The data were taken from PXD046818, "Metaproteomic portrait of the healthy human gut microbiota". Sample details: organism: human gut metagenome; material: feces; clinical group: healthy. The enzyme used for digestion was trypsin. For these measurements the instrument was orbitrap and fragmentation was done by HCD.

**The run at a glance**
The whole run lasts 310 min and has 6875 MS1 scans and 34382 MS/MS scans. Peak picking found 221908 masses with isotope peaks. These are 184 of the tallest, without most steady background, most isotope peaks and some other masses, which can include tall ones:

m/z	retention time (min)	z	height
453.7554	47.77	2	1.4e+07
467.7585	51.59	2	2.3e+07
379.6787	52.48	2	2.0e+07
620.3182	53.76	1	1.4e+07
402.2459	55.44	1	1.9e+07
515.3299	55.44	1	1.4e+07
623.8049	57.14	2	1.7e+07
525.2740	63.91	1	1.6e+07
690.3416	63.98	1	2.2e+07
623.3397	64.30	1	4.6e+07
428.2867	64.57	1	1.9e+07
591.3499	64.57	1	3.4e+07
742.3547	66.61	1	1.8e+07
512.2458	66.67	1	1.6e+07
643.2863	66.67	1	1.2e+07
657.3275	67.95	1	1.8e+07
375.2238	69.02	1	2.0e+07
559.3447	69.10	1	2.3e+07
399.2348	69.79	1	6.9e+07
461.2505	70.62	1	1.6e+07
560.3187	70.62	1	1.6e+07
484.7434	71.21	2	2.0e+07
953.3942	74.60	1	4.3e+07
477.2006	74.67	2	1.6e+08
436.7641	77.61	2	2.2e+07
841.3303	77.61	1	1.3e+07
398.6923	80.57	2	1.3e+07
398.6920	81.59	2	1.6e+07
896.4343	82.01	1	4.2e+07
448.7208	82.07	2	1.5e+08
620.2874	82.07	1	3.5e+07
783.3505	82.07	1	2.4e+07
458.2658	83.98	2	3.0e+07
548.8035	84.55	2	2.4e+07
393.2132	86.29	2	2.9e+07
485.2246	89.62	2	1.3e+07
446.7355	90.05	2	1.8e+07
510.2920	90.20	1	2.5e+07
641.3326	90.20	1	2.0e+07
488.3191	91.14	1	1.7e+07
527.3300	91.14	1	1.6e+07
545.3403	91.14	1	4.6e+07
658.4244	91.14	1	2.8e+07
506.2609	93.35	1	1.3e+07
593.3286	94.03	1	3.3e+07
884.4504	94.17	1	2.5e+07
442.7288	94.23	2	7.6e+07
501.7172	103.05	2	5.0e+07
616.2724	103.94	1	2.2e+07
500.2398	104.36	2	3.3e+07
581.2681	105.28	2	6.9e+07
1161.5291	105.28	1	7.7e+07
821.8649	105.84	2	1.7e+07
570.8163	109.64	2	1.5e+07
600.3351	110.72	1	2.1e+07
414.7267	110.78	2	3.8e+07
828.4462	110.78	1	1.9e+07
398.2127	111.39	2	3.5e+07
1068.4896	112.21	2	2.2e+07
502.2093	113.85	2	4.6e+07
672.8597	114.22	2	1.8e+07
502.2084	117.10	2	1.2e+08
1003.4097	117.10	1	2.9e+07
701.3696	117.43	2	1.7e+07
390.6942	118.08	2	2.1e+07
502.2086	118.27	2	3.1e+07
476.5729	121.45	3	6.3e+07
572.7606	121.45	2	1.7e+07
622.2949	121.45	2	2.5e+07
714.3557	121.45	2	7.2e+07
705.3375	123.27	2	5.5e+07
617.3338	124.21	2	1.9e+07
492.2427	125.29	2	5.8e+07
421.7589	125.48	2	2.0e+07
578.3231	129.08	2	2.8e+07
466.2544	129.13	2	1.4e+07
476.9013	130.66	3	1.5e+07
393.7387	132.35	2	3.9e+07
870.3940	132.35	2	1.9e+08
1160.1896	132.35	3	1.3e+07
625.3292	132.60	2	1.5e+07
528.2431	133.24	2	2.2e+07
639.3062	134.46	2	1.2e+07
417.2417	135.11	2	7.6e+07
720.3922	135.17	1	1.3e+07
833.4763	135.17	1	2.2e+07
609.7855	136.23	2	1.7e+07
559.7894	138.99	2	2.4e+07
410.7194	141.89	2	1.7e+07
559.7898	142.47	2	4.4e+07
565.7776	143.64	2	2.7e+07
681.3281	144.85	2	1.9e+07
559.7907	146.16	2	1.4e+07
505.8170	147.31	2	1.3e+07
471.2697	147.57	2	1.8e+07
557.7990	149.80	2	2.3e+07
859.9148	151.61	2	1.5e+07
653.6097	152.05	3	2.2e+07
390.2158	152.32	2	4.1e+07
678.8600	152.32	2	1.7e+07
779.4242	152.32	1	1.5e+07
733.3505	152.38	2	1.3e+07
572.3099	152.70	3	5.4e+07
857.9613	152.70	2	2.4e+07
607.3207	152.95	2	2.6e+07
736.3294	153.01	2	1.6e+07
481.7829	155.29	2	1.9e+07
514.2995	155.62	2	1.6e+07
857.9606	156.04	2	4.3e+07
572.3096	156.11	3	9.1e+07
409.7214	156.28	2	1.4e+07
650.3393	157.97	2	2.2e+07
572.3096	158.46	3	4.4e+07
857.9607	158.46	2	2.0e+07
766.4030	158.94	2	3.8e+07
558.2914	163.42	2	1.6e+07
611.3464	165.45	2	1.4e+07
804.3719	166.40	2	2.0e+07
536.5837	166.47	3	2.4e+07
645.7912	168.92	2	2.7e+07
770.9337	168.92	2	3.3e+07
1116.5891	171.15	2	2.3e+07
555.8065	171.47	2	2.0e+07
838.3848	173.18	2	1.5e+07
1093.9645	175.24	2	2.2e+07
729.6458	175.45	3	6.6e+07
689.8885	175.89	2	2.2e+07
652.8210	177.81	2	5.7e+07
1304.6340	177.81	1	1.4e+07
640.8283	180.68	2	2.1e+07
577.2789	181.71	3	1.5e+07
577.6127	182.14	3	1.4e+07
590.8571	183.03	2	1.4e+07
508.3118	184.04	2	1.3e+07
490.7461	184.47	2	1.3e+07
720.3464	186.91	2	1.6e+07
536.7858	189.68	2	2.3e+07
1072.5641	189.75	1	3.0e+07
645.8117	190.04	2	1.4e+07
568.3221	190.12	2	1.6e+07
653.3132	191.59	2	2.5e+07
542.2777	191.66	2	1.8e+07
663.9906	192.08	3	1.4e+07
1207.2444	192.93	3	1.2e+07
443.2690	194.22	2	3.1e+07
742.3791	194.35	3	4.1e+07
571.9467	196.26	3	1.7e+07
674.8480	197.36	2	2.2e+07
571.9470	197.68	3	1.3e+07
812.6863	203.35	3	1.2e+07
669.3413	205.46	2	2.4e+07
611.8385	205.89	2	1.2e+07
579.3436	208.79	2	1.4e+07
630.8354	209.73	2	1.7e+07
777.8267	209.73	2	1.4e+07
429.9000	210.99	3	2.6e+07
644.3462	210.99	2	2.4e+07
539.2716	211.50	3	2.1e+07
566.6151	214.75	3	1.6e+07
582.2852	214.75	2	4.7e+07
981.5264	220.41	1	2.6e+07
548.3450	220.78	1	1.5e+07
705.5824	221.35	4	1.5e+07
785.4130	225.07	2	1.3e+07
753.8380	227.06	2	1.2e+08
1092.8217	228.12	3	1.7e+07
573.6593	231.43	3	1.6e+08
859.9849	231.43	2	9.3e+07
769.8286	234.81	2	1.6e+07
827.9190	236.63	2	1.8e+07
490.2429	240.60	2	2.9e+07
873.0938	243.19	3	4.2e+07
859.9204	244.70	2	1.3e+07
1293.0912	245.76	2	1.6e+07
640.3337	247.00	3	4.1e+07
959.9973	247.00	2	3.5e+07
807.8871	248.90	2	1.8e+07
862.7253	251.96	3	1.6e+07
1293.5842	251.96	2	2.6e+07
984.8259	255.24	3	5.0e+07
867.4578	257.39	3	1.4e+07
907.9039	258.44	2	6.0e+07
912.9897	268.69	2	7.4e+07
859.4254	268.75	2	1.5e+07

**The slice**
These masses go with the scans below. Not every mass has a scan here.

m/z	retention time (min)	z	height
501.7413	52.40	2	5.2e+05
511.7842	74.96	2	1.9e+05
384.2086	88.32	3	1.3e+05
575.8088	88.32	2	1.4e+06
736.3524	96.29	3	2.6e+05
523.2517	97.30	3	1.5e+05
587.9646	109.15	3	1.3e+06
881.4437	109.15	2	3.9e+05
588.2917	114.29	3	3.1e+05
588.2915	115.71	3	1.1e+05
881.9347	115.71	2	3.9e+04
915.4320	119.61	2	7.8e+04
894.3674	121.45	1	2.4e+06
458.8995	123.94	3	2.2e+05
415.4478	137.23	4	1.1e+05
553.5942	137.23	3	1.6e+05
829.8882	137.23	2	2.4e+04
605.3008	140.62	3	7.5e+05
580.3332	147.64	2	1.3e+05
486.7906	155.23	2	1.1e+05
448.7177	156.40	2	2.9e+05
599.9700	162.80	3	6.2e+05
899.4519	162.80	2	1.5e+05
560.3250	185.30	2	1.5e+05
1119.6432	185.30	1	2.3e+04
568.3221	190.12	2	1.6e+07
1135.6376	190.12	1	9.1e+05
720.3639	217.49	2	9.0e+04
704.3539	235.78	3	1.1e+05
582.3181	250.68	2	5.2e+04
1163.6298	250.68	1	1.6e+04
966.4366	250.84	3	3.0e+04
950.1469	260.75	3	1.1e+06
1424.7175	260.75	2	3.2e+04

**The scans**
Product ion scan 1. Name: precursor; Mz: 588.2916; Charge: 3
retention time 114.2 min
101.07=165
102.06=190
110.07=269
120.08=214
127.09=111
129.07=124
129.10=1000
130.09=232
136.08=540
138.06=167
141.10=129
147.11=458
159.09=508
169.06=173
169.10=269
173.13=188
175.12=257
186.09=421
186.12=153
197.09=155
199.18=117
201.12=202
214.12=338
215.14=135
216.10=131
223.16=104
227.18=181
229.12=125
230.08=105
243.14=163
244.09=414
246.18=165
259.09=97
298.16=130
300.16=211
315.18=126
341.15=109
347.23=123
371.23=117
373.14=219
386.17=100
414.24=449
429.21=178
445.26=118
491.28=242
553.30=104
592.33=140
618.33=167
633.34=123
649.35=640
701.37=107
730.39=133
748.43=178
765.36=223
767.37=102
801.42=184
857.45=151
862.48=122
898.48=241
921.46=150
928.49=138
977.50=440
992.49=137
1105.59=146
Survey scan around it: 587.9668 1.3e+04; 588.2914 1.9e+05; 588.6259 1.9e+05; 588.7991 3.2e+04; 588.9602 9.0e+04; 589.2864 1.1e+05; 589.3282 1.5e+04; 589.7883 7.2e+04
Interpreted peaks: y1+ = 147.11 | y2+ = 246.18 | y3+ = 347.23 | y5+ = 491.28 | y6+ = 592.33 | y7+ = 649.35 | y8+ = 748.43 | y10+ = 977.50 | y11+ = 1105.59 | y11++ = 553.30 | b2+ = 214.12 | y1-H2O+ = 129.10 | y1-NH3+ = 130.09 | b2-NH3+ = 197.09 | a2+ = 186.12 | int(GTG) = 216.10 | int(NEE) = 373.14 | int(N(deam)NVG) = 386.17 | Imm-E = 102.06 | Imm-W = 159.09
Top candidate: VNEEWKN(deam)NVGTGSTVK
ID confidence: 0.80
Lower-ranked matches: VNEEWKNN(deam)VGTGSTVK 0.20
The site of the modification is ambiguous.

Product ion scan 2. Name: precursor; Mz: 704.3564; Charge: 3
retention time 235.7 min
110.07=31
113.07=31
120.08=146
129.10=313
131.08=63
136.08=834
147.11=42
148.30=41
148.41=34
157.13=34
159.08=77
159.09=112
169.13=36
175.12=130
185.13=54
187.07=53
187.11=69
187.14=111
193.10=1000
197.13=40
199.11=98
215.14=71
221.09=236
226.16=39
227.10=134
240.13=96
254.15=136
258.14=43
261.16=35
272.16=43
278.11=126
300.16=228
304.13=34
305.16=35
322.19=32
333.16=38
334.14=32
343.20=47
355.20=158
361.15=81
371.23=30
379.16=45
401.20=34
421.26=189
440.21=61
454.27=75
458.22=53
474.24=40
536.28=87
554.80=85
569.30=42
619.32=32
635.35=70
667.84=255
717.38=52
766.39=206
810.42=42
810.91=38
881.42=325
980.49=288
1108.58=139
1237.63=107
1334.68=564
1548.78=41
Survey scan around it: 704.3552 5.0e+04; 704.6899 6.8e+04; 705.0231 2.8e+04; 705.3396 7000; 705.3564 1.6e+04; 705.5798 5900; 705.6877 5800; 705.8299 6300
Interpreted peaks: y1+ = 175.12 | y2+ = 322.19 | y3+ = 421.26 | y4+ = 536.28 | y5+ = 635.35 | y6+ = 766.39 | y7+ = 881.42 | y8+ = 980.49 | y9+ = 1108.58 | y9++ = 554.80 | y10+ = 1237.63 | y10++ = 619.32 | y11+ = 1334.68 | y11++ = 667.84 | y12++ = 717.38 | y13+ = 1548.78 | y14++ = 810.42 | b2+ = 221.09 | b3+ = 278.11 | b4+ = 379.16 | y2-NH3+ = 305.16 | b4-H2O+ = 361.15 | b5-H2O+ = 474.24 | a2+ = 193.10 | int(GT-CO) = 131.08 | int(LA-CO) = 157.13 | int(GT) = 159.08 | int(VP-CO) = 169.13 | int(LA) = 185.13 | int(AD) = 187.07 | int(TL-CO) = 187.14 | int(VP) = 197.13 | int(PE-CO) = 199.11 | int(TL) = 215.14 | int(PE) = 227.10 | int(EK-H2O) = 240.13 | int(GTL-H2O) = 254.15 | int(EK) = 258.14 | int(GTL) = 272.16 | int(LAD) = 300.16 | int(KVD) = 343.20 | int(PEK) = 355.20 | int(TLAD) = 401.20 | int(VPEK) = 454.27 | int(PEKVD) = 569.30 | Imm-F = 120.08 | Imm-Y = 136.08
Top candidate: GYGTLADVPEKVDMVDVFR
ID confidence: 0.99
Lower-ranked matches: n/a

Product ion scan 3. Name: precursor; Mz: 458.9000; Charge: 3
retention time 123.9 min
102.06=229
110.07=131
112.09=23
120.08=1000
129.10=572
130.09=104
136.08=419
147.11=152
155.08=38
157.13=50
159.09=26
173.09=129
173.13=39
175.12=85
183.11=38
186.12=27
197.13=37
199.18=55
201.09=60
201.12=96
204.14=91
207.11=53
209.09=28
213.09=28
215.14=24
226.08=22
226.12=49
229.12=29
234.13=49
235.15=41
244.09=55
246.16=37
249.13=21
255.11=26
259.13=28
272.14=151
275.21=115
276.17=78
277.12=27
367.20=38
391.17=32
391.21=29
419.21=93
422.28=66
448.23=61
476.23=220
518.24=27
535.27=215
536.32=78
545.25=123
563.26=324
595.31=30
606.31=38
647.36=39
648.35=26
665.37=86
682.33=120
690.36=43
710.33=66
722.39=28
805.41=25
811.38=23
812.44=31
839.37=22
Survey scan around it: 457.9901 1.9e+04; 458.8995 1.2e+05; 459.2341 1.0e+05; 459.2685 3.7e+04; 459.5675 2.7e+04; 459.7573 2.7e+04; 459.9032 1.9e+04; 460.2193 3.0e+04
Interpreted peaks: y1+ = 147.11 | y2+ = 275.21 | y3+ = 422.28 | y4+ = 536.32 | y5+ = 665.37 | y6+ = 812.44 | b2+ = 272.14 | b3+ = 419.21 | b4+ = 476.23 | b5+ = 563.26 | b6+ = 710.33 | b7+ = 839.37 | y1-H2O+ = 129.10 | y1-NH3+ = 130.09 | y5-H2O+ = 647.36 | b2-NH3+ = 255.11 | b5-H2O+ = 545.25 | a3+ = 391.21 | a4+ = 448.23 | a5+ = 535.27 | a6+ = 682.33 | a7+ = 811.38 | int(EN-H2O) = 226.08 | int(EN) = 244.09 | int(FE-CO) = 249.13 | int(FK) = 276.17 | int(FE) = 277.12 | Imm-E = 102.06 | Imm-R-NH3 = 112.09 | Imm-F = 120.08
Top candidate: RDFGSFENFKK
ID confidence: 0.99
Lower-ranked matches: n/a

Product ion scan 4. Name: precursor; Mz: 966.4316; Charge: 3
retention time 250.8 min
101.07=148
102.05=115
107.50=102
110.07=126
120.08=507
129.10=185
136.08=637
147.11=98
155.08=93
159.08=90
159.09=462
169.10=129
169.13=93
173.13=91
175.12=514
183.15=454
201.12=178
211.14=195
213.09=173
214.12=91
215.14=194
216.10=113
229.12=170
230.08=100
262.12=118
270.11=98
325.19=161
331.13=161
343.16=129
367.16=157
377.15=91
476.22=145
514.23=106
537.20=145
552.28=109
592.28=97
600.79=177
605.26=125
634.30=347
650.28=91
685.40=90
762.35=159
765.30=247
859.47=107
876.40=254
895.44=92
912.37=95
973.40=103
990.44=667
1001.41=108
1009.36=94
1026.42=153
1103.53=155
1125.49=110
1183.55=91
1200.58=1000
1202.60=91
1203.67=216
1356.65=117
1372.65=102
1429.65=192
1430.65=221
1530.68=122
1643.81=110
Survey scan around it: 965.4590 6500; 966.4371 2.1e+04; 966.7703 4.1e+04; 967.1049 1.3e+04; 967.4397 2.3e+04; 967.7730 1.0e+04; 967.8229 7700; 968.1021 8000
Interpreted peaks: y1+ = 175.12 | y3+ = 476.22 | y5+ = 634.30 | y6+ = 762.35 | y7+ = 876.40 | y8+ = 990.44 | y9+ = 1103.53 | y10+ = 1200.58 | y10++ = 600.79 | y12+ = 1372.65 | y13+ = 1429.65 | y14+ = 1530.68 | y15+ = 1643.81 | b5+ = 537.20 | b6+ = 650.28 | b7+ = 765.30 | b8+ = 912.37 | b9+ = 1026.42 | b10+ = 1125.49 | y8-NH3+ = 973.40 | y10-NH3+ = 1183.55 | y10-NH3++ = 592.28 | int(TG) = 159.08 | int(PI-CO) = 183.15 | int(DL-CO) = 201.12 | int(PI) = 211.14 | int(DP) = 213.09 | int(NV) = 214.12 | int(LT) = 215.14 | int(TGG) = 216.10 | int(DL) = 229.12 | int(ND) = 230.08 | int(FN) = 262.12 | int(GDP) = 270.11 | int(PIN) = 325.19 | int(TGGD) = 331.13 | int(NDL) = 343.16 | int(DFN) = 377.15 | Imm-Q = 101.07 | Imm-E = 102.05 | Imm-F = 120.08 | Imm-Y = 136.08 | Imm-W = 159.09 | y13+ isotope = 1430.65
Top candidate: YGSNDLDFNVELTGGDPINNQGTWDR
ID confidence: 0.90
Lower-ranked matches: n/a

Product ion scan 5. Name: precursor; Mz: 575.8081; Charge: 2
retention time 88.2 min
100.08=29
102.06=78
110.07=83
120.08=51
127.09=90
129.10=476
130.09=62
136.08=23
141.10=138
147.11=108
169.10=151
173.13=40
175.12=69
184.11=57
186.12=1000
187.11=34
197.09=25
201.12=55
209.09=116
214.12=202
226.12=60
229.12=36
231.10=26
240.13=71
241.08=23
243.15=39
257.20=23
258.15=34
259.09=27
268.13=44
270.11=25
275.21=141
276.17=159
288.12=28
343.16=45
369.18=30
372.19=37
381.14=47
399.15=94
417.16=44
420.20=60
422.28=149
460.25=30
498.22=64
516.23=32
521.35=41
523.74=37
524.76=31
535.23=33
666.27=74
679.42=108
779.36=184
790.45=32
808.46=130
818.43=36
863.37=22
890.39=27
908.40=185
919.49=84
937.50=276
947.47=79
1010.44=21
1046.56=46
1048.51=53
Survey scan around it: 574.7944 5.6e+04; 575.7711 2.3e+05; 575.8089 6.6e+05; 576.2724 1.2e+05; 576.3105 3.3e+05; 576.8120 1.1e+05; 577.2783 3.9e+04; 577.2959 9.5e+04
Interpreted peaks: y1+ = 147.11 | y2+ = 275.21 | y3+ = 422.28 | y4+ = 521.35 | y6+ = 679.42 | y7+ = 808.46 | y8+ = 937.50 | b2+ = 214.12 | b3+ = 343.16 | y1-H2O+ = 129.10 | y1-NH3+ = 130.09 | y2-H2O+ = 257.20 | y7-H2O+ = 790.45 | y8-H2O+ = 919.49 | y8-H2O++ = 460.25 | b2-NH3+ = 197.09 | a2+ = 186.12 | int(TV-CO) = 173.13 | int(TV) = 201.12 | int(VE) = 229.12 | int(EE-CO) = 231.10 | int(GTV-H2O) = 240.13 | int(EE-H2O) = 241.08 | int(GTV) = 258.15 | int(EE) = 259.09 | int(EGT-H2O) = 270.11 | int(FK) = 276.17 | int(EGT) = 288.12 | int(EEGT) = 417.16 | Imm-E = 102.06 | Imm-F = 120.08
Top candidate: NVEEGTVFKK
ID confidence: 0.99
Lower-ranked matches: n/a
Likely also present: NKELMDNMR, charge 2, m/z 575.77; its peaks: y1+ = 175.12 | b2+ = 243.15 | b3+ = 372.19 | y3+ = 420.20 | y4+ = 535.23 | y5+ = 666.27 | y6+ = 779.36 | y7+ = 908.40

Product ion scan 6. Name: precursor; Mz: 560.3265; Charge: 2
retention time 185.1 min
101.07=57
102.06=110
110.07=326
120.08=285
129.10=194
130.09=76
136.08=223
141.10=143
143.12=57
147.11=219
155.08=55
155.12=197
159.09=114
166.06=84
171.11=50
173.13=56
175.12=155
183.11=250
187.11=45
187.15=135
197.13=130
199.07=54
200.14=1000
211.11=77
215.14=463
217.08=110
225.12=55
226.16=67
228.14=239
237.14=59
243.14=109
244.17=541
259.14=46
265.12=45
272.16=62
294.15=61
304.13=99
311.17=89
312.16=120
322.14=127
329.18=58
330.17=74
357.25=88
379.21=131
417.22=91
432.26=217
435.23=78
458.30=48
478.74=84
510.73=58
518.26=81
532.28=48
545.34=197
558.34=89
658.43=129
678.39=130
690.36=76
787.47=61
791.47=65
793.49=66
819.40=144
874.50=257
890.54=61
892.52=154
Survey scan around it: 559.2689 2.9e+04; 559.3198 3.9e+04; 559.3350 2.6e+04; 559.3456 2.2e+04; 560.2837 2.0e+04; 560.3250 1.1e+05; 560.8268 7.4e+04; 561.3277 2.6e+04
Interpreted peaks: y1+ = 147.11 | y2+ = 244.17 | y3+ = 357.25 | y4+ = 458.30 | y6+ = 678.39 | y7+ = 791.47 | y8+ = 892.52 | b2+ = 228.14 | b3+ = 329.18 | y1-H2O+ = 129.10 | y1-NH3+ = 130.09 | y2-H2O+ = 226.16 | y8-H2O+ = 874.50 | b2-NH3+ = 211.11 | b3-H2O+ = 311.17 | b3-NH3+ = 312.16 | a2+ = 200.14 | int(TIG) = 272.16 | int(GYT-H2O) = 304.13 | int(GYT) = 322.14 | int(TIGY) = 435.23 | Imm-Y = 136.08
Top candidate: NLTIGYTIPK
ID confidence: 0.99
Lower-ranked matches: n/a

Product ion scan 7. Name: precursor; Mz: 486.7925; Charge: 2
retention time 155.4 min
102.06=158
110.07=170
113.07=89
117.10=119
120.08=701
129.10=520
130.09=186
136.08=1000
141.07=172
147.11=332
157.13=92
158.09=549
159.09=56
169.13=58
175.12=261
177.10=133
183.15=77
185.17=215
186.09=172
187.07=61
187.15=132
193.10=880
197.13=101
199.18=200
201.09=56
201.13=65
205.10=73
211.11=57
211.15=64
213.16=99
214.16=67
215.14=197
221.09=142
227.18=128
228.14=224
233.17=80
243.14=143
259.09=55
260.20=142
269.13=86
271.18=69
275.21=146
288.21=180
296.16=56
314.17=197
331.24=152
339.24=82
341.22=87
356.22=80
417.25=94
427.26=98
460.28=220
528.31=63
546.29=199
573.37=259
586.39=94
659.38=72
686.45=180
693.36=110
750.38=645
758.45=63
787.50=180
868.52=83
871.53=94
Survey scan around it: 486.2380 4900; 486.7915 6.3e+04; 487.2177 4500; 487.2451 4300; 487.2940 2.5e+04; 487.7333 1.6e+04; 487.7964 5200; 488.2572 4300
Interpreted peaks: y1+ = 147.11 | y2+ = 260.20 | y3+ = 331.24 | y4+ = 460.28 | y5+ = 573.37 | y6+ = 686.45 | y7+ = 787.50 | b2+ = 186.09 | y1-H2O+ = 129.10 | y1-NH3+ = 130.09 | b3-H2O+ = 269.13 | a2+ = 158.09 | int(IEA-H2O) = 296.16 | int(IEA) = 314.17 | int(LIE) = 356.22 | int(LIEA) = 427.26 | Imm-E = 102.06
Top candidate: NATLIEAIK
ID confidence: 0.99
Lower-ranked matches: n/a

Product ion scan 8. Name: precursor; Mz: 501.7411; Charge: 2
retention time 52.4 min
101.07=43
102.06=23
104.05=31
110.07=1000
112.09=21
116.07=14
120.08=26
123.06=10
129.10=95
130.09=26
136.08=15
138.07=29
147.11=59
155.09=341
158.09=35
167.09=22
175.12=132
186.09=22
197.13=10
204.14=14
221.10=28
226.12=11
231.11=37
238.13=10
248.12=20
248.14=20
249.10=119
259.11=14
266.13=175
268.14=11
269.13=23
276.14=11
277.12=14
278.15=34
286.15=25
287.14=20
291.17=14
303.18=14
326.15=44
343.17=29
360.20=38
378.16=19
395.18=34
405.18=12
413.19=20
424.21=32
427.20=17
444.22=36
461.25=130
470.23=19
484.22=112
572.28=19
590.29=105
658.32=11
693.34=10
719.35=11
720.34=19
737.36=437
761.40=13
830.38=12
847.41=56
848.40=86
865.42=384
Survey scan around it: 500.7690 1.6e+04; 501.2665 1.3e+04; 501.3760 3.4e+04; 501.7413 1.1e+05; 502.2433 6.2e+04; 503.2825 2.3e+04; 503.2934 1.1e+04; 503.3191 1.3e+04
Interpreted peaks: y1+ = 175.12 | y2+ = 303.18 | y3+ = 360.20 | y4+ = 461.25 | y5+ = 590.29 | y6+ = 737.36 | y7+ = 865.42 | b2+ = 266.13 | b3+ = 413.19 | y1-NH3+ = 158.09 | y2-NH3+ = 286.15 | y3-NH3+ = 343.17 | y4-NH3+ = 444.22 | y5-H2O+ = 572.28 | y5-NH3++ = 287.14 | y6-H2O+ = 719.35 | y6-NH3+ = 720.34 | y7-H2O+ = 847.41 | y7-NH3+ = 848.40 | y7-H2O++ = 424.21 | b2-H2O+ = 248.12 | b2-NH3+ = 249.10 | b3-H2O+ = 395.18 | a2+ = 238.13 | int(GQ) = 186.09 | int(QF-CO) = 248.14 | int(FE-H2O) = 259.11 | int(QF) = 276.14 | int(FE) = 277.12 | int(QFE) = 405.18 | Imm-Q = 101.07 | Imm-E = 102.06 | Imm-H = 110.07 | Imm-R-NH3 = 112.09 | Imm-F = 120.08
Top candidate: HQFETGQR
ID confidence: 0.99
Lower-ranked matches: n/a

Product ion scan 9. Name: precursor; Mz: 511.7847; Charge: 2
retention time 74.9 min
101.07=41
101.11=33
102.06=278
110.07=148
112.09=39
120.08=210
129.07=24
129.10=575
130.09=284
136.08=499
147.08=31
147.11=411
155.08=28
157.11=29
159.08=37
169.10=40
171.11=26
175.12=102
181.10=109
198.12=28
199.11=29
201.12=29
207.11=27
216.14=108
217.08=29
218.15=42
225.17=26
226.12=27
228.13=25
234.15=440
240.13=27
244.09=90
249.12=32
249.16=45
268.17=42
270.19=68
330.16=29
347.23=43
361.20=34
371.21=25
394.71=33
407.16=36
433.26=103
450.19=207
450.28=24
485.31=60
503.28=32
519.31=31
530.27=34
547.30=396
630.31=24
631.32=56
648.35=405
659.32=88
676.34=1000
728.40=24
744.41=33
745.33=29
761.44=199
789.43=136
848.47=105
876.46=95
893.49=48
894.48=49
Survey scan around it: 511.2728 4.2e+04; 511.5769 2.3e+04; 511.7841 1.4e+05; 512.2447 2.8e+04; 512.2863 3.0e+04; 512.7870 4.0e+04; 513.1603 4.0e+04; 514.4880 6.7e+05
Interpreted peaks: y1+ = 147.11 | y2+ = 234.15 | y3+ = 347.23 | b2+ = 270.19 | b3+ = 433.26 | b4+ = 547.30 | b5+ = 676.34 | b6+ = 789.43 | b7+ = 876.46 | y1-H2O+ = 129.10 | y1-NH3+ = 130.09 | y2-H2O+ = 216.14 | b4-NH3+ = 530.27 | b5-NH3+ = 659.32 | b5-NH3++ = 330.16 | a4+ = 519.31 | a5+ = 648.35 | a6+ = 761.44 | a7+ = 848.47 | parent-NH3++ = 503.28 | int(IS) = 201.12 | int(NE) = 244.09 | int(YNE) = 407.16 | Imm-K = 101.11 | Imm-E = 102.06 | Imm-R-NH3 = 112.09 | Imm-Y = 136.08
Top candidate: RIYNEISK
ID confidence: 0.99
Lower-ranked matches: n/a

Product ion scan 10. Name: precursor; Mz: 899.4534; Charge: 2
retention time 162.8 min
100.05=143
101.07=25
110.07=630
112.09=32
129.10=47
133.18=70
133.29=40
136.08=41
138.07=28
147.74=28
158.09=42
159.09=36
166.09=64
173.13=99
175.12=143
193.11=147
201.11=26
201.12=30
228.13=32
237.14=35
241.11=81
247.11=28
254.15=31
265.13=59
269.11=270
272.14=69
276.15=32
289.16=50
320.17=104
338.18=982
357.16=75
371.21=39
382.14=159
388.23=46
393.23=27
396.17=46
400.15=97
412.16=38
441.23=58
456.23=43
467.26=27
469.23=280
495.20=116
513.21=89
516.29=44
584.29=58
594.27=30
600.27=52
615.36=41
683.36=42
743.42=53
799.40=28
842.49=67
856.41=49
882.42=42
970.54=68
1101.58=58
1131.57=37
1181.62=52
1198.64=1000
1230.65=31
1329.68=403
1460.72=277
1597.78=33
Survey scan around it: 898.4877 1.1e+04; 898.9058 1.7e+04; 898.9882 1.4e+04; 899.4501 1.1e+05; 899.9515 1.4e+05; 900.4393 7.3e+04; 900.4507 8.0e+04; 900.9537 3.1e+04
Interpreted peaks: y1+ = 175.12 | y2+ = 289.16 | y3+ = 388.23 | y4+ = 516.29 | y5+ = 615.36 | y6+ = 743.42 | y7+ = 842.49 | y8+ = 970.54 | y9+ = 1101.58 | y10+ = 1198.64 | y11+ = 1329.68 | y12+ = 1460.72 | y13+ = 1597.78 | y13++ = 799.40 | b2+ = 201.12 | b3+ = 338.18 | b4+ = 469.23 | b5+ = 600.27 | y1-NH3+ = 158.09 | y2-NH3+ = 272.14 | y3-NH3+ = 371.21 | y10-NH3+ = 1181.62 | b3-H2O+ = 320.17 | a2+ = 173.13 | a4+ = 441.23 | int(QV) = 228.13 | int(VH) = 237.14 | int(HM-CO) = 241.11 | int(HM) = 269.11 | int(PMQ) = 357.16 | int(HMM) = 400.15 | int(PMQV) = 456.23 | int(PMQVQ) = 584.29 | int(PMQVQV) = 683.36 | Imm-Q = 101.07 | Imm-H = 110.07 | Imm-R-NH3 = 112.09
Top candidate: TVHMMPMQVQVQVNR
ID confidence: 0.99
Lower-ranked matches: n/a

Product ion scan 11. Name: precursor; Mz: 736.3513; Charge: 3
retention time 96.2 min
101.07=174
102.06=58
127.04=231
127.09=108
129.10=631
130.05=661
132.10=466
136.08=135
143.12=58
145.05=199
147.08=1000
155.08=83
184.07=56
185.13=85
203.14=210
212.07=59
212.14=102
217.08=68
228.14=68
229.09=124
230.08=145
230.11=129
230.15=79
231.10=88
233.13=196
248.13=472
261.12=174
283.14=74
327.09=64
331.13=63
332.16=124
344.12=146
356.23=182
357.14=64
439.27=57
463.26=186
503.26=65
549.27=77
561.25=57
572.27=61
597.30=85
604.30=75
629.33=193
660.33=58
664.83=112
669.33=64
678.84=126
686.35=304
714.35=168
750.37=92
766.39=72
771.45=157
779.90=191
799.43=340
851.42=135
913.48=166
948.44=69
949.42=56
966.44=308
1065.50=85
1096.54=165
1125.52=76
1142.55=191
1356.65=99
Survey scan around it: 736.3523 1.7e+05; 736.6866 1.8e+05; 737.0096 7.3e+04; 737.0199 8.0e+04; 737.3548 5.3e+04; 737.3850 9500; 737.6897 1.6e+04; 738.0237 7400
Interpreted peaks: y1+ = 147.08 | y2+ = 248.13 | y7+ = 750.37 | y8+ = 851.42 | y9+ = 966.44 | y10+ = 1065.50 | b3+ = 356.23 | b6+ = 629.33 | b7+ = 686.35 | b8+ = 799.43 | b9+ = 913.48 | b11+ = 1142.55 | b13+ = 1356.65 | y1-NH3+ = 130.05 | y2-H2O+ = 230.11 | y2-NH3+ = 231.10 | y9-H2O+ = 948.44 | y9-NH3+ = 949.42 | b4-H2O+ = 439.27 | b7-NH3+ = 669.33 | b11-NH3+ = 1125.52 | int(TK-H2O) = 212.14 | int(DT) = 217.08 | int(VQ) = 228.14 | int(NN) = 229.09 | int(ND) = 230.08 | int(TK) = 230.15 | int(TGDG) = 331.13 | int(NND) = 344.12 | Imm-Q = 101.07
Top candidate: KVQTGDGINNDVDTKTDGTTQ
ID confidence: 0.99
Lower-ranked matches: n/a

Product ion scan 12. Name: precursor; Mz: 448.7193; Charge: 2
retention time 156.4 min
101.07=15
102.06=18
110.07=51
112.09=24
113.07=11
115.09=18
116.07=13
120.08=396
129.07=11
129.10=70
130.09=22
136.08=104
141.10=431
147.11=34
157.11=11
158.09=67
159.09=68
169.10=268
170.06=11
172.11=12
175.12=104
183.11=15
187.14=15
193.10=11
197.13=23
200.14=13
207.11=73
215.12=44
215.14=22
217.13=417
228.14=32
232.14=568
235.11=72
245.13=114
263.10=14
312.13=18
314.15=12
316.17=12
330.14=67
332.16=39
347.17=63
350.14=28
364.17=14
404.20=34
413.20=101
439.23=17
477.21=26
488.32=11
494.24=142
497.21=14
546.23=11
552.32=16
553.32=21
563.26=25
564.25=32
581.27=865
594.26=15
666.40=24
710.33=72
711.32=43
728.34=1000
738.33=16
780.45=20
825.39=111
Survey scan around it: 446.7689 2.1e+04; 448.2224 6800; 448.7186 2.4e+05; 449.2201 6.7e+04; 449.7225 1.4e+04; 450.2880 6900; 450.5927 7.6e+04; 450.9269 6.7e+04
Interpreted peaks: y1+ = 175.12 | y2+ = 232.14 | y3+ = 347.17 | y4+ = 494.24 | y5+ = 581.27 | y6+ = 728.34 | y7+ = 825.39 | y7++ = 413.20 | b2+ = 169.10 | b3+ = 316.17 | y1-H2O+ = 157.11 | y1-NH3+ = 158.09 | y2-NH3+ = 215.12 | y3-NH3+ = 330.14 | y4-NH3+ = 477.21 | y5-H2O+ = 563.26 | y5-NH3+ = 564.25 | y6-H2O+ = 710.33 | y6-NH3+ = 711.32 | y7-H2O++ = 404.20 | a2+ = 141.10 | int(FS-CO) = 207.11 | int(PF-CO) = 217.13 | int(FS) = 235.11 | int(PF) = 245.13 | int(FD) = 263.10 | int(PFS-H2O) = 314.15 | int(PFS) = 332.16 | int(SFD) = 350.14 | int(FSFD) = 497.21 | int(PFSFD) = 594.26 | Imm-R-NH3 = 112.09 | Imm-F = 120.08
Top candidate: APFSFDGR
ID confidence: 0.99
Lower-ranked matches: n/a

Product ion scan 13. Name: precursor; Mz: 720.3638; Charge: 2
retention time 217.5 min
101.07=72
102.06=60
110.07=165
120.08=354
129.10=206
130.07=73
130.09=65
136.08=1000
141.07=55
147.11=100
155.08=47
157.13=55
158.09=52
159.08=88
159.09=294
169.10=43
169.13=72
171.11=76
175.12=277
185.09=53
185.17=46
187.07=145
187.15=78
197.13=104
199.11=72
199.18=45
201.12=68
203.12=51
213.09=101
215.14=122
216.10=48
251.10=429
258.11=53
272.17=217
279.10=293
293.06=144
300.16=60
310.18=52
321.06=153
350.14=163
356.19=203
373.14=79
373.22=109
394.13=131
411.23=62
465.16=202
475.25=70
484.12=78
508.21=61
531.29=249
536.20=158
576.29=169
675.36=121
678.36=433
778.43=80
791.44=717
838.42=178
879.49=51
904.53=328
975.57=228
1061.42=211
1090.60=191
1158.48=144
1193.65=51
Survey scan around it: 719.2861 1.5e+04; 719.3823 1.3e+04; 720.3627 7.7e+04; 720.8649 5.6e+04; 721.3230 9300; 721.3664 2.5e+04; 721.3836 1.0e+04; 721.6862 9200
Interpreted peaks: y1+ = 175.12 | y3+ = 373.22 | y5+ = 531.29 | y6+ = 678.36 | y7+ = 791.44 | y8+ = 904.53 | y9+ = 975.57 | y10+ = 1090.60 | b2+ = 187.07 | b3+ = 350.14 | b4+ = 465.16 | b5+ = 536.20 | y1-NH3+ = 158.09 | y3-NH3+ = 356.19 | a2+ = 159.08 | a5+ = 508.21 | int(TP-CO) = 171.11 | int(TP) = 199.11 | int(DY-CO) = 251.10 | int(DY) = 279.10 | int(DAI) = 300.16 | int(DYD) = 394.13 | Imm-F = 120.08 | Imm-Y = 136.08
Top candidate: ADYDAIIFGTPTR
ID confidence: 0.99
Lower-ranked matches: n/a

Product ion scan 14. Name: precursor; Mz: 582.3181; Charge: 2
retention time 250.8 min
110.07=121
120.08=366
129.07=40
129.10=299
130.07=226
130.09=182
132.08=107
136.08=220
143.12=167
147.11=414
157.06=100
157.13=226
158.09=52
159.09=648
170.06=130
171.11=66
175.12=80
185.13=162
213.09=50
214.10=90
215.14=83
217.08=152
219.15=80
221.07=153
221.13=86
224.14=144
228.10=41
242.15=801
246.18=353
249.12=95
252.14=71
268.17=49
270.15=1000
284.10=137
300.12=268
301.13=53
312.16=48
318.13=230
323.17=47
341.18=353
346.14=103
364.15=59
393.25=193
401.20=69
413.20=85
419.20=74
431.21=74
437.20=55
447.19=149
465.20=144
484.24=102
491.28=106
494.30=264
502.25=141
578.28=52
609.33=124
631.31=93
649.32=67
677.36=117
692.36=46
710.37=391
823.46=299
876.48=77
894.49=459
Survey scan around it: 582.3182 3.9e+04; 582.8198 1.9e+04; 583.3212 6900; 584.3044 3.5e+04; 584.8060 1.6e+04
Interpreted peaks: y1+ = 147.11 | y2+ = 246.18 | y3+ = 393.25 | y4+ = 494.30 | y5+ = 609.33 | y6+ = 710.37 | y7+ = 823.46 | y8+ = 894.49 | b2+ = 157.06 | b3+ = 270.15 | b4+ = 341.18 | y1-H2O+ = 129.10 | y1-NH3+ = 130.09 | y6-H2O+ = 692.36 | y8-H2O+ = 876.48 | b3-H2O+ = 252.14 | b4-H2O+ = 323.17 | a2+ = 129.07 | a3+ = 242.15 | int(GI-CO) = 143.12 | int(IA-CO) = 157.13 | int(GI) = 171.11 | int(IA) = 185.13 | int(LT) = 215.14 | int(TD) = 217.08 | int(TF-CO) = 221.13 | int(TF) = 249.12 | int(TDT-H2O) = 300.12 | int(TDT) = 318.13 | int(DTF-H2O) = 346.14 | int(DTF) = 364.15 | int(ALTD) = 401.20 | int(LTDT) = 431.21 | int(TDTF) = 465.20 | Imm-F = 120.08
Top candidate: (fo)-AGIALTDTFVK
ID confidence: 0.85
Lower-ranked matches: n/a

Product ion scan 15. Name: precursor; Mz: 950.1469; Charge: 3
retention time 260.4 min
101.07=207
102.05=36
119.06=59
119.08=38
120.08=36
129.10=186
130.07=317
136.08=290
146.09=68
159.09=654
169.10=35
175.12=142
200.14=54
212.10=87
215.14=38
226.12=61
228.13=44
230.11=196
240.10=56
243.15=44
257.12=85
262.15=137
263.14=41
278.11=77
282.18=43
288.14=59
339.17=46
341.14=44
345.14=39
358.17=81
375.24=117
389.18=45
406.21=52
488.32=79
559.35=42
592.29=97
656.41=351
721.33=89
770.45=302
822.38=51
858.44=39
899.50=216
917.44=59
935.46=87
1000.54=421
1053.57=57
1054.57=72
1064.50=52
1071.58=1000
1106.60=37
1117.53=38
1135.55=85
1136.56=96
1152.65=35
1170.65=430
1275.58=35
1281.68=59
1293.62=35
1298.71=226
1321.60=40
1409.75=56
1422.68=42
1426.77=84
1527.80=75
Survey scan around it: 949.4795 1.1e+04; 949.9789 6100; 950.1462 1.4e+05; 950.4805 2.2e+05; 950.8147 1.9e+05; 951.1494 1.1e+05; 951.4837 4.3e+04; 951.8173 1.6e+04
Interpreted peaks: y1+ = 175.12 | y2+ = 262.15 | y3+ = 375.24 | y4+ = 488.32 | y5+ = 559.35 | y6+ = 656.41 | y7+ = 770.45 | y8+ = 899.50 | y9+ = 1000.54 | y10+ = 1071.58 | y11+ = 1170.65 | y12+ = 1298.71 | y13+ = 1426.77 | y14+ = 1527.80 | b2+ = 278.11 | b3+ = 406.21 | b4+ = 592.29 | b5+ = 721.33 | b6+ = 822.38 | b7+ = 935.46 | b8+ = 1064.50 | b9+ = 1135.55 | b11+ = 1422.68 | y10-H2O+ = 1053.57 | y10-NH3+ = 1054.57 | y11-H2O+ = 1152.65 | y12-NH3+ = 1281.68 | y13-NH3+ = 1409.75 | b3-NH3+ = 389.18 | b4-NH3++ = 288.14 | b7-H2O+ = 917.44 | b9-H2O+ = 1117.53 | int(PA) = 169.10 | int(QV-CO) = 200.14 | int(NP) = 212.10 | int(TI) = 215.14 | int(QV) = 228.13 | int(TQ) = 230.11 | int(QQ) = 257.12 | int(PAL) = 282.18 | int(ENP) = 341.14 | int(TEN) = 345.14 | int(TQQ) = 358.17 | Imm-Q = 101.07 | Imm-E = 102.05 | Imm-Y = 136.08 | Imm-W = 159.09 | b9+ isotope = 1136.56
Top candidate: YNKWETIEAWTQQVATENPALISR
ID confidence: 0.99
Lower-ranked matches: n/a

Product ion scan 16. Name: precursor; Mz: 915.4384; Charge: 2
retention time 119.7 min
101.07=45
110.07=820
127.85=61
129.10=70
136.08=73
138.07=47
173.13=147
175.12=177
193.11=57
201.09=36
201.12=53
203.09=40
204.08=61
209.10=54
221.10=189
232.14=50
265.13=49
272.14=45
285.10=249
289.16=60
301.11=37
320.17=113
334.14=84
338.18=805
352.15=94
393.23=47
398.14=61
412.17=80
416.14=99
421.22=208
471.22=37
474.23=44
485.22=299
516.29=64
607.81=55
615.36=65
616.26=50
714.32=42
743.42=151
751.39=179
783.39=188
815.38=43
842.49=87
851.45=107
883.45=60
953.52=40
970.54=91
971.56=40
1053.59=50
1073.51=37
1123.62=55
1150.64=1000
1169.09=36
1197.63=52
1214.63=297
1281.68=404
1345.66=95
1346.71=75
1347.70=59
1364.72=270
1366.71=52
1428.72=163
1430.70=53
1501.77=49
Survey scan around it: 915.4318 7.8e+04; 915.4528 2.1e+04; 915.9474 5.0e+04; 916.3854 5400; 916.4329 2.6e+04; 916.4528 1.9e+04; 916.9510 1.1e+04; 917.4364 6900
Relative to scan 10, the neutral mass is about 31.97 Da heavier. The peaks in common include scan 10's b3+, y1+, y2+, y4+, y5+, y6+, y7+ and y8+. Moved by the same mass, divided by the ion's charge: scan 10's y13++ to 815.38.
Interpreted peaks: y1+ = 175.12 | y2+ = 289.16 | y4+ = 516.29 | y5+ = 615.36 | y6+ = 743.42 | y7+ = 842.49 | y8+ = 970.54 | y10+ = 1214.63 | y11+ = 1345.66 | y13++ = 815.38 | b2+ = 201.12 | b3+ = 338.18 | b4+ = 485.22 | b5+ = 616.26 | y2-NH3+ = 272.14 | y8-NH3+ = 953.52 | y9-CH4SO+ = 1053.59 | y10-CH4SO+ = 1150.64 | y11-CH4SO+ = 1281.68 | y12-CH4SO+ = 1428.72 | y13-CH4SO++ = 783.39 | b3-H2O+ = 320.17 | b4-CH4SO+ = 421.22 | a2+ = 173.13 | parent-CH4SO++ = 883.45 | int(HM(ox)) = 285.10 | int(HM(ox)M) = 416.14 | Imm-Q = 101.07 | Imm-H = 110.07
Top candidate: TVHM(ox)MPM(ox)QVQVQVNR
ID confidence: 0.90
Lower-ranked matches: n/a

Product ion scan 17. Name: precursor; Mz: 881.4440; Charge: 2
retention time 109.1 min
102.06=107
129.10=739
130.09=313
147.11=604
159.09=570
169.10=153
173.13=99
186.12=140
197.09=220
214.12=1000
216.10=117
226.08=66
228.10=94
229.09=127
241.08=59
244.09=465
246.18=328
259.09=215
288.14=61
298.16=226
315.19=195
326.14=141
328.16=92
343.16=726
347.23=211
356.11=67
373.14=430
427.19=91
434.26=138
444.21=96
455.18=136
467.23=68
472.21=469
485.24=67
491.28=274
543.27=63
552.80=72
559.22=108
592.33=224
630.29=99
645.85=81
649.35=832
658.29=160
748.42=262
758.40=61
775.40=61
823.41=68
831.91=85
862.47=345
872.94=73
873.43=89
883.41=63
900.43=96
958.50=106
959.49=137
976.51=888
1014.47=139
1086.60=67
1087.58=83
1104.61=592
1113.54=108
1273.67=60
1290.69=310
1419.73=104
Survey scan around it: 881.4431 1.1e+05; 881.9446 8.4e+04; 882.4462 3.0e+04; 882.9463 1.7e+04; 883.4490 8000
Interpreted peaks: y1+ = 147.11 | y2+ = 246.18 | y3+ = 347.23 | y4+ = 434.26 | y5+ = 491.28 | y6+ = 592.33 | y7+ = 649.35 | y8+ = 748.42 | y9+ = 862.47 | y10+ = 976.51 | y11+ = 1104.61 | y11++ = 552.80 | y12+ = 1290.69 | y12++ = 645.85 | y13+ = 1419.73 | y15++ = 831.91 | b2+ = 214.12 | b3+ = 343.16 | b4+ = 472.21 | b5+ = 658.29 | b7+ = 900.43 | b8+ = 1014.47 | b9+ = 1113.54 | y1-H2O+ = 129.10 | y1-NH3+ = 130.09 | y10-H2O+ = 958.50 | y10-NH3+ = 959.49 | y11-H2O+ = 1086.60 | y11-NH3+ = 1087.58 | y12-NH3+ = 1273.67 | b2-NH3+ = 197.09 | b3-NH3+ = 326.14 | b4-NH3+ = 455.18 | a2+ = 186.12 | a4+ = 444.21 | a5+ = 630.29 | parent-NH3++ = 872.94 | int(GTG) = 216.10 | int(NE-H2O) = 226.08 | int(NN) = 229.09 | int(EE-H2O) = 241.08 | int(NE) = 244.09 | int(EE) = 259.09 | int(WK) = 315.19 | int(NNV) = 328.16 | int(NEE) = 373.14 | int(WKNN) = 543.27 | int(NEEW) = 559.22 | Imm-E = 102.06 | Imm-W = 159.09
Top candidate: VNEEWKNNVGTGSTVK
ID confidence: 0.99
Lower-ranked matches: n/a

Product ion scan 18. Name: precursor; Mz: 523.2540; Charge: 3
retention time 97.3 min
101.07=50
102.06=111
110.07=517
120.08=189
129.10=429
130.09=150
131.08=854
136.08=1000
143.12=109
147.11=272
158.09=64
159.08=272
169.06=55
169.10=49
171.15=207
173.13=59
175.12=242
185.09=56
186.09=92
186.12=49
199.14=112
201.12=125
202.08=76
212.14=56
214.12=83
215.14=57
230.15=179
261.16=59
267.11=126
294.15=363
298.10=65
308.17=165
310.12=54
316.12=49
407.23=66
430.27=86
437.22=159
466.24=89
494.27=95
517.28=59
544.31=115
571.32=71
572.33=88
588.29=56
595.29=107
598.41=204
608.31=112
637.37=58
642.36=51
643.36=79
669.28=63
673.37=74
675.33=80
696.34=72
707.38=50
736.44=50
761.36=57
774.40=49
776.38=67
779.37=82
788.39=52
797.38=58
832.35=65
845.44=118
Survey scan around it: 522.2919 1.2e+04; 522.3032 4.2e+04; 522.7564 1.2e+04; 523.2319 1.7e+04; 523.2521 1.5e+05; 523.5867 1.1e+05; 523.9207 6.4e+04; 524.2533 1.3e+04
Interpreted peaks: y1+ = 147.11 | y2+ = 294.15 | y3+ = 407.23 | y4+ = 494.27 | y5+ = 608.31 | b2+ = 159.08 | b5+ = 466.24 | b6+ = 595.29 | b7+ = 696.34 | b8+ = 797.38 | y1-H2O+ = 129.10 | y1-NH3+ = 130.09 | y2-CH4SO+ = 230.15 | y4-CH4SO+ = 430.27 | y5-CH4SO+ = 544.31 | y6-CH4SO+ = 707.38 | b8-H2O+ = 779.37 | a2+ = 131.08 | int(SI-CO) = 173.13 | int(SI) = 201.12 | int(NS) = 202.08 | int(HE) = 267.11 | int(GIH) = 308.17 | int(GIHE) = 437.22 | Imm-E = 102.06 | Imm-H = 110.07 | Imm-Y = 136.08
Top candidate: SAGIHETTYNSIM(ox)K
ID confidence: 0.99
Lower-ranked matches: n/a

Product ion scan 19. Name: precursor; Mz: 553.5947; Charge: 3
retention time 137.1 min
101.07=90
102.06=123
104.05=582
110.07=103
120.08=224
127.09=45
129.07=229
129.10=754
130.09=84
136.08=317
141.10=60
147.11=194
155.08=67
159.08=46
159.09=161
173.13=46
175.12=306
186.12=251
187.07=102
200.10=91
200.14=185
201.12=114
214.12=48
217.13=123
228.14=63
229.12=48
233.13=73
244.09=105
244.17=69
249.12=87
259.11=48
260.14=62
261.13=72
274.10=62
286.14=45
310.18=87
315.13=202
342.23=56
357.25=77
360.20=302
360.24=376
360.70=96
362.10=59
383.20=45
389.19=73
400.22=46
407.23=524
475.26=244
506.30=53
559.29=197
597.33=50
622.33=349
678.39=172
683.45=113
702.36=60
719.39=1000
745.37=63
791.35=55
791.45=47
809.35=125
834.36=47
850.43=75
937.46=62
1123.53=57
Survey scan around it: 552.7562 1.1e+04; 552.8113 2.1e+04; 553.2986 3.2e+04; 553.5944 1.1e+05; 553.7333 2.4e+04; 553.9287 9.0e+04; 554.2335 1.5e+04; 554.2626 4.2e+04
Interpreted peaks: y1+ = 175.12 | y3+ = 360.24 | y4+ = 475.26 | y5+ = 622.33 | y6+ = 719.39 | y7+ = 850.43 | y8+ = 937.46 | y10+ = 1123.53 | b2+ = 260.14 | b3+ = 389.19 | b7+ = 809.35 | y3-H2O+ = 342.23 | y6-NH3+ = 702.36 | b7-H2O+ = 791.35 | int(GE-CO) = 159.08 | int(GK) = 186.12 | int(GE) = 187.07 | int(GES) = 274.10 | Imm-E = 102.06 | Imm-M = 104.05 | Imm-F = 120.08
Top candidate: MKEFGESMPFDGKR
ID confidence: 0.99
Lower-ranked matches: n/a

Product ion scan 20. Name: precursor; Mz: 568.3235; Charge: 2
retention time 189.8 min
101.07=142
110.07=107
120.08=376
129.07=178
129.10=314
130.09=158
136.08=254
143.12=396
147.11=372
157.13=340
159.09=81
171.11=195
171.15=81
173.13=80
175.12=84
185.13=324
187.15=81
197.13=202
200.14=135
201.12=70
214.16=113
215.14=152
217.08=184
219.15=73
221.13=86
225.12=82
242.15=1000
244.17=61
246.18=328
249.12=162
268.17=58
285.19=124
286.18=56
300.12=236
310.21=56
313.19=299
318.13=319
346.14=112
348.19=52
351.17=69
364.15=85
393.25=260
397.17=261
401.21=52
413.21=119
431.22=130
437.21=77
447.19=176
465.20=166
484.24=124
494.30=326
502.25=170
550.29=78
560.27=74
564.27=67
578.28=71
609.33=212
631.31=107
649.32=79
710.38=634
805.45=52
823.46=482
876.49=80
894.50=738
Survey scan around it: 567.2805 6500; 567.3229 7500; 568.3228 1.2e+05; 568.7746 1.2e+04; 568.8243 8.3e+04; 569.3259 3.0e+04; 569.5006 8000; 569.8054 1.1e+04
Against scan 14, the neutral mass is about 27.99 Da lighter. The peaks in common include that scan's y1+, y2+, y3+, y4+, y5+, y6+, y7+ and y8+. Moved by the same mass: that scan's b2+ to 129.07, b3+ to 242.15, b4+ to 313.19.
Interpreted peaks: y1+ = 147.11 | y2+ = 246.18 | y3+ = 393.25 | y4+ = 494.30 | y5+ = 609.33 | y6+ = 710.38 | y7+ = 823.46 | y8+ = 894.50 | b2+ = 129.07 | b3+ = 242.15 | b4+ = 313.19 | y1-H2O+ = 129.10 | y1-NH3+ = 130.09 | y7-H2O+ = 805.45 | y8-H2O+ = 876.49 | a2+ = 101.07 | a3+ = 214.16 | a4+ = 285.19 | int(GI-CO) = 143.12 | int(IA-CO) = 157.13 | int(GI) = 171.11 | int(IA) = 185.13 | int(LT-CO) = 187.15 | int(LT-H2O) = 197.13 | int(LT) = 215.14 | int(TD) = 217.08 | int(TF-CO) = 221.13 | int(TF) = 249.12 | int(ALT-H2O) = 268.17 | int(ALT) = 286.18 | int(TDT-H2O) = 300.12 | int(TDT) = 318.13 | int(DTF-H2O) = 346.14 | int(DTF) = 364.15 | int(ALTD) = 401.21 | int(LTDT) = 431.22 | int(TDTF) = 465.20 | Imm-F = 120.08
Top candidate: AGIALTDTFVK
ID confidence: 0.99
Lower-ranked matches: n/a

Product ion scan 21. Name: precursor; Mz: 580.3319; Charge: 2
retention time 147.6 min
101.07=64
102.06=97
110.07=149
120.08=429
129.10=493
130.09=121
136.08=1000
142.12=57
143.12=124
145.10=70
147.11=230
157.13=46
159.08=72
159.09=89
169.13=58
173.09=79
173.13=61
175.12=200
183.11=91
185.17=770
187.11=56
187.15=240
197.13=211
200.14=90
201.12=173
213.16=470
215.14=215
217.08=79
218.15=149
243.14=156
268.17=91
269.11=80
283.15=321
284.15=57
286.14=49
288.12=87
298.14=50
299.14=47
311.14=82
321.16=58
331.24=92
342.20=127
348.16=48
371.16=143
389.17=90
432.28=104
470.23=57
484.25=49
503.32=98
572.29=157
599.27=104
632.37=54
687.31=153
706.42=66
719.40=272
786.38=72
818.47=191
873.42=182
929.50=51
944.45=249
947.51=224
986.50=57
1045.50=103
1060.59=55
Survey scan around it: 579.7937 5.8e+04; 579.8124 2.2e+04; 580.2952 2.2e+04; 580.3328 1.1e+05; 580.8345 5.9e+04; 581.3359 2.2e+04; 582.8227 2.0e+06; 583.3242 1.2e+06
Interpreted peaks: y1+ = 147.11 | y2+ = 218.15 | y3+ = 331.24 | y4+ = 432.28 | y5+ = 503.32 | y6+ = 632.37 | y7+ = 719.40 | y8+ = 818.47 | y9+ = 947.51 | y10+ = 1060.59 | b2+ = 213.16 | b3+ = 342.20 | y1-H2O+ = 129.10 | y1-NH3+ = 130.09 | y2-H2O+ = 200.14 | y2-NH3+ = 201.12 | y9-H2O+ = 929.50 | a2+ = 185.17 | int(SEA) = 288.12 | int(SEAT) = 389.17 | Imm-E = 102.06
Top candidate: VLEVSEATIAK
ID confidence: 0.99
Lower-ranked matches: n/a

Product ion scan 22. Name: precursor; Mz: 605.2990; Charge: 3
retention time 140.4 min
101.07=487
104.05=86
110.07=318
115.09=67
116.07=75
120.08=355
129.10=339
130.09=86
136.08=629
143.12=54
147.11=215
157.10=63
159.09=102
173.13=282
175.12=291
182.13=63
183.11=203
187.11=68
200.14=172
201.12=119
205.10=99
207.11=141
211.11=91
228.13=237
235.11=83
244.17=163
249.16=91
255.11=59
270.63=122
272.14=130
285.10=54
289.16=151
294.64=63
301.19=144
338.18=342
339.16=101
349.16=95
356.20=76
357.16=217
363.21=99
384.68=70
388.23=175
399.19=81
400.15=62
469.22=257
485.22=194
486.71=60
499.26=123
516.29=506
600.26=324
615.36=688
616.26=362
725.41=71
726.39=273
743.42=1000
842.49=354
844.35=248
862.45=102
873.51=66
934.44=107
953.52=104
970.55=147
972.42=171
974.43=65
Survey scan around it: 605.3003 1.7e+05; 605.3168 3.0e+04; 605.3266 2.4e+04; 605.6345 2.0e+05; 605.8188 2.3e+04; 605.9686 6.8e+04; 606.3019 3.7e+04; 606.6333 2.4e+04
Interpreted peaks: y1+ = 175.12 | y2+ = 289.16 | y3+ = 388.23 | y4+ = 516.29 | y5+ = 615.36 | y6+ = 743.42 | y7+ = 842.49 | y8+ = 970.55 | b2+ = 201.12 | b3+ = 338.18 | b4+ = 469.22 | b5+ = 616.26 | b6++ = 357.16 | b7+ = 844.35 | b8+ = 972.42 | b8++ = 486.71 | y2-NH3+ = 272.14 | y4-NH3+ = 499.26 | y6-NH3+ = 726.39 | y8-NH3+ = 953.52 | b2-H2O+ = 183.11 | a2+ = 173.13 | int(QV-CO) = 200.14 | int(QV) = 228.13 | int(QVQ) = 356.20 | Imm-Q = 101.07 | Imm-M = 104.05 | Imm-H = 110.07
Top candidate: TVHMM(ox)PMQVQVQVNR
ID confidence: 0.45
Lower-ranked matches: TVHM(ox)MPMQVQVQVNR 0.40; TVHMMPM(ox)QVQVQVNR 0.10
The site of the modification is ambiguous.

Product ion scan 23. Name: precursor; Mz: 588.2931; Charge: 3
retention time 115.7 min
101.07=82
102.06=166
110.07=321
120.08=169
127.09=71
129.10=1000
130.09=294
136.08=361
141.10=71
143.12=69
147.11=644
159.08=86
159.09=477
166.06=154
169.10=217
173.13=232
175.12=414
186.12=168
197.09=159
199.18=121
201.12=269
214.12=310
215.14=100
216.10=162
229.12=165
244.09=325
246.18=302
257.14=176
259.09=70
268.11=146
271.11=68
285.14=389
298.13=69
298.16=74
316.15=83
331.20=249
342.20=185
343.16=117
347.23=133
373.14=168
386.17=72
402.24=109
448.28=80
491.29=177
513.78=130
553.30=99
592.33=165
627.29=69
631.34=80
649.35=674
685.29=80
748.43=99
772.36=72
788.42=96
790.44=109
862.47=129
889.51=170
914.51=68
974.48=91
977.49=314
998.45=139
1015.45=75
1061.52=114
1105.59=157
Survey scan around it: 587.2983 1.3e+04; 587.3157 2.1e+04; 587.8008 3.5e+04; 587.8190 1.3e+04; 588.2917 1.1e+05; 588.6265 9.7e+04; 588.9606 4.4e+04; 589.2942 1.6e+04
Relative to scan 17, the neutral mass is about 0.98 Da heavier. Shared peaks include that scan's b3+, y1+, y2+, y3+, y5+, y6+, y7+ and y9+. Shifted by that mass, divided by the ion's charge: that scan's b8+ to 1015.45, y10+ to 977.49, y11+ to 1105.59, y11++ to 553.30.
Interpreted peaks: y1+ = 147.11 | y2+ = 246.18 | y3+ = 347.23 | y5+ = 491.29 | y6+ = 592.33 | y7+ = 649.35 | y9+ = 862.47 | y10+ = 977.49 | y11+ = 1105.59 | y11++ = 553.30 | b2+ = 214.12 | b3+ = 343.16 | b8+ = 1015.45 | y1-H2O+ = 129.10 | y1-NH3+ = 130.09 | y7-H2O+ = 631.34 | b2-NH3+ = 197.09 | a2+ = 186.12 | int(GTG) = 216.10 | int(NEE) = 373.14 | int(N(deam)NVG) = 386.17 | Imm-E = 102.06 | Imm-W = 159.09
Top candidate: VNEEWKN(deam)NVGTGSTVK
ID confidence: 0.90
Lower-ranked matches: VNEEWKNN(deam)VGTGSTVK 0.05
The site of the modification is ambiguous.

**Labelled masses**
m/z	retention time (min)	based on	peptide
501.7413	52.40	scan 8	HQFETGQR
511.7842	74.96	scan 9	RIYNEISK
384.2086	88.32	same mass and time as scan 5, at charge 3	NVEEGTVFKK
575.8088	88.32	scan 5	NVEEGTVFKK
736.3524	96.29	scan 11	KVQTGDGINNDVDTKTDGTTQ
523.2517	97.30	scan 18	SAGIHETTYNSIM(ox)K
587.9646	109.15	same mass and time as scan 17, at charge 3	VNEEWKNNVGTGSTVK
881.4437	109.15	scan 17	VNEEWKNNVGTGSTVK
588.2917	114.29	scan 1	VNEEWKN(deam)NVGTGSTVK (site uncertain)
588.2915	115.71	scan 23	VNEEWKN(deam)NVGTGSTVK (site uncertain)
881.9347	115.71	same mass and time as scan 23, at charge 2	VNEEWKN(deam)NVGTGSTVK (site uncertain)
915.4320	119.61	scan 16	TVHM(ox)MPM(ox)QVQVQVNR
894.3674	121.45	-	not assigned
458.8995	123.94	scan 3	RDFGSFENFKK
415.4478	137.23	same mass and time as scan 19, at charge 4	MKEFGESMPFDGKR
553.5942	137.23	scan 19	MKEFGESMPFDGKR
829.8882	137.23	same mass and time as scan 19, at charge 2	MKEFGESMPFDGKR
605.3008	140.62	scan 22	TVHMM(ox)PMQVQVQVNR (site uncertain)
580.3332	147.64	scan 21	VLEVSEATIAK
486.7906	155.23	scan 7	NATLIEAIK
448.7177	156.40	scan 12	APFSFDGR
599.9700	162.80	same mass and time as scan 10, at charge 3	TVHMMPMQVQVQVNR
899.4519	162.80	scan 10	TVHMMPMQVQVQVNR
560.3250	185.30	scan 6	NLTIGYTIPK
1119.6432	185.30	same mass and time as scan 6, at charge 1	NLTIGYTIPK
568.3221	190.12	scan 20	AGIALTDTFVK
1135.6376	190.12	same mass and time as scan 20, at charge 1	AGIALTDTFVK
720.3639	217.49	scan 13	ADYDAIIFGTPTR
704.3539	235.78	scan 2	GYGTLADVPEKVDMVDVFR
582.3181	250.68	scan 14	(fo)-AGIALTDTFVK
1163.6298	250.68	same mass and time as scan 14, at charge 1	(fo)-AGIALTDTFVK
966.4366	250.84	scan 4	YGSNDLDFNVELTGGDPINNQGTWDR
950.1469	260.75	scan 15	YNKWETIEAWTQQVATENPALISR
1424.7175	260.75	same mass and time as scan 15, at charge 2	YNKWETIEAWTQQVATENPALISR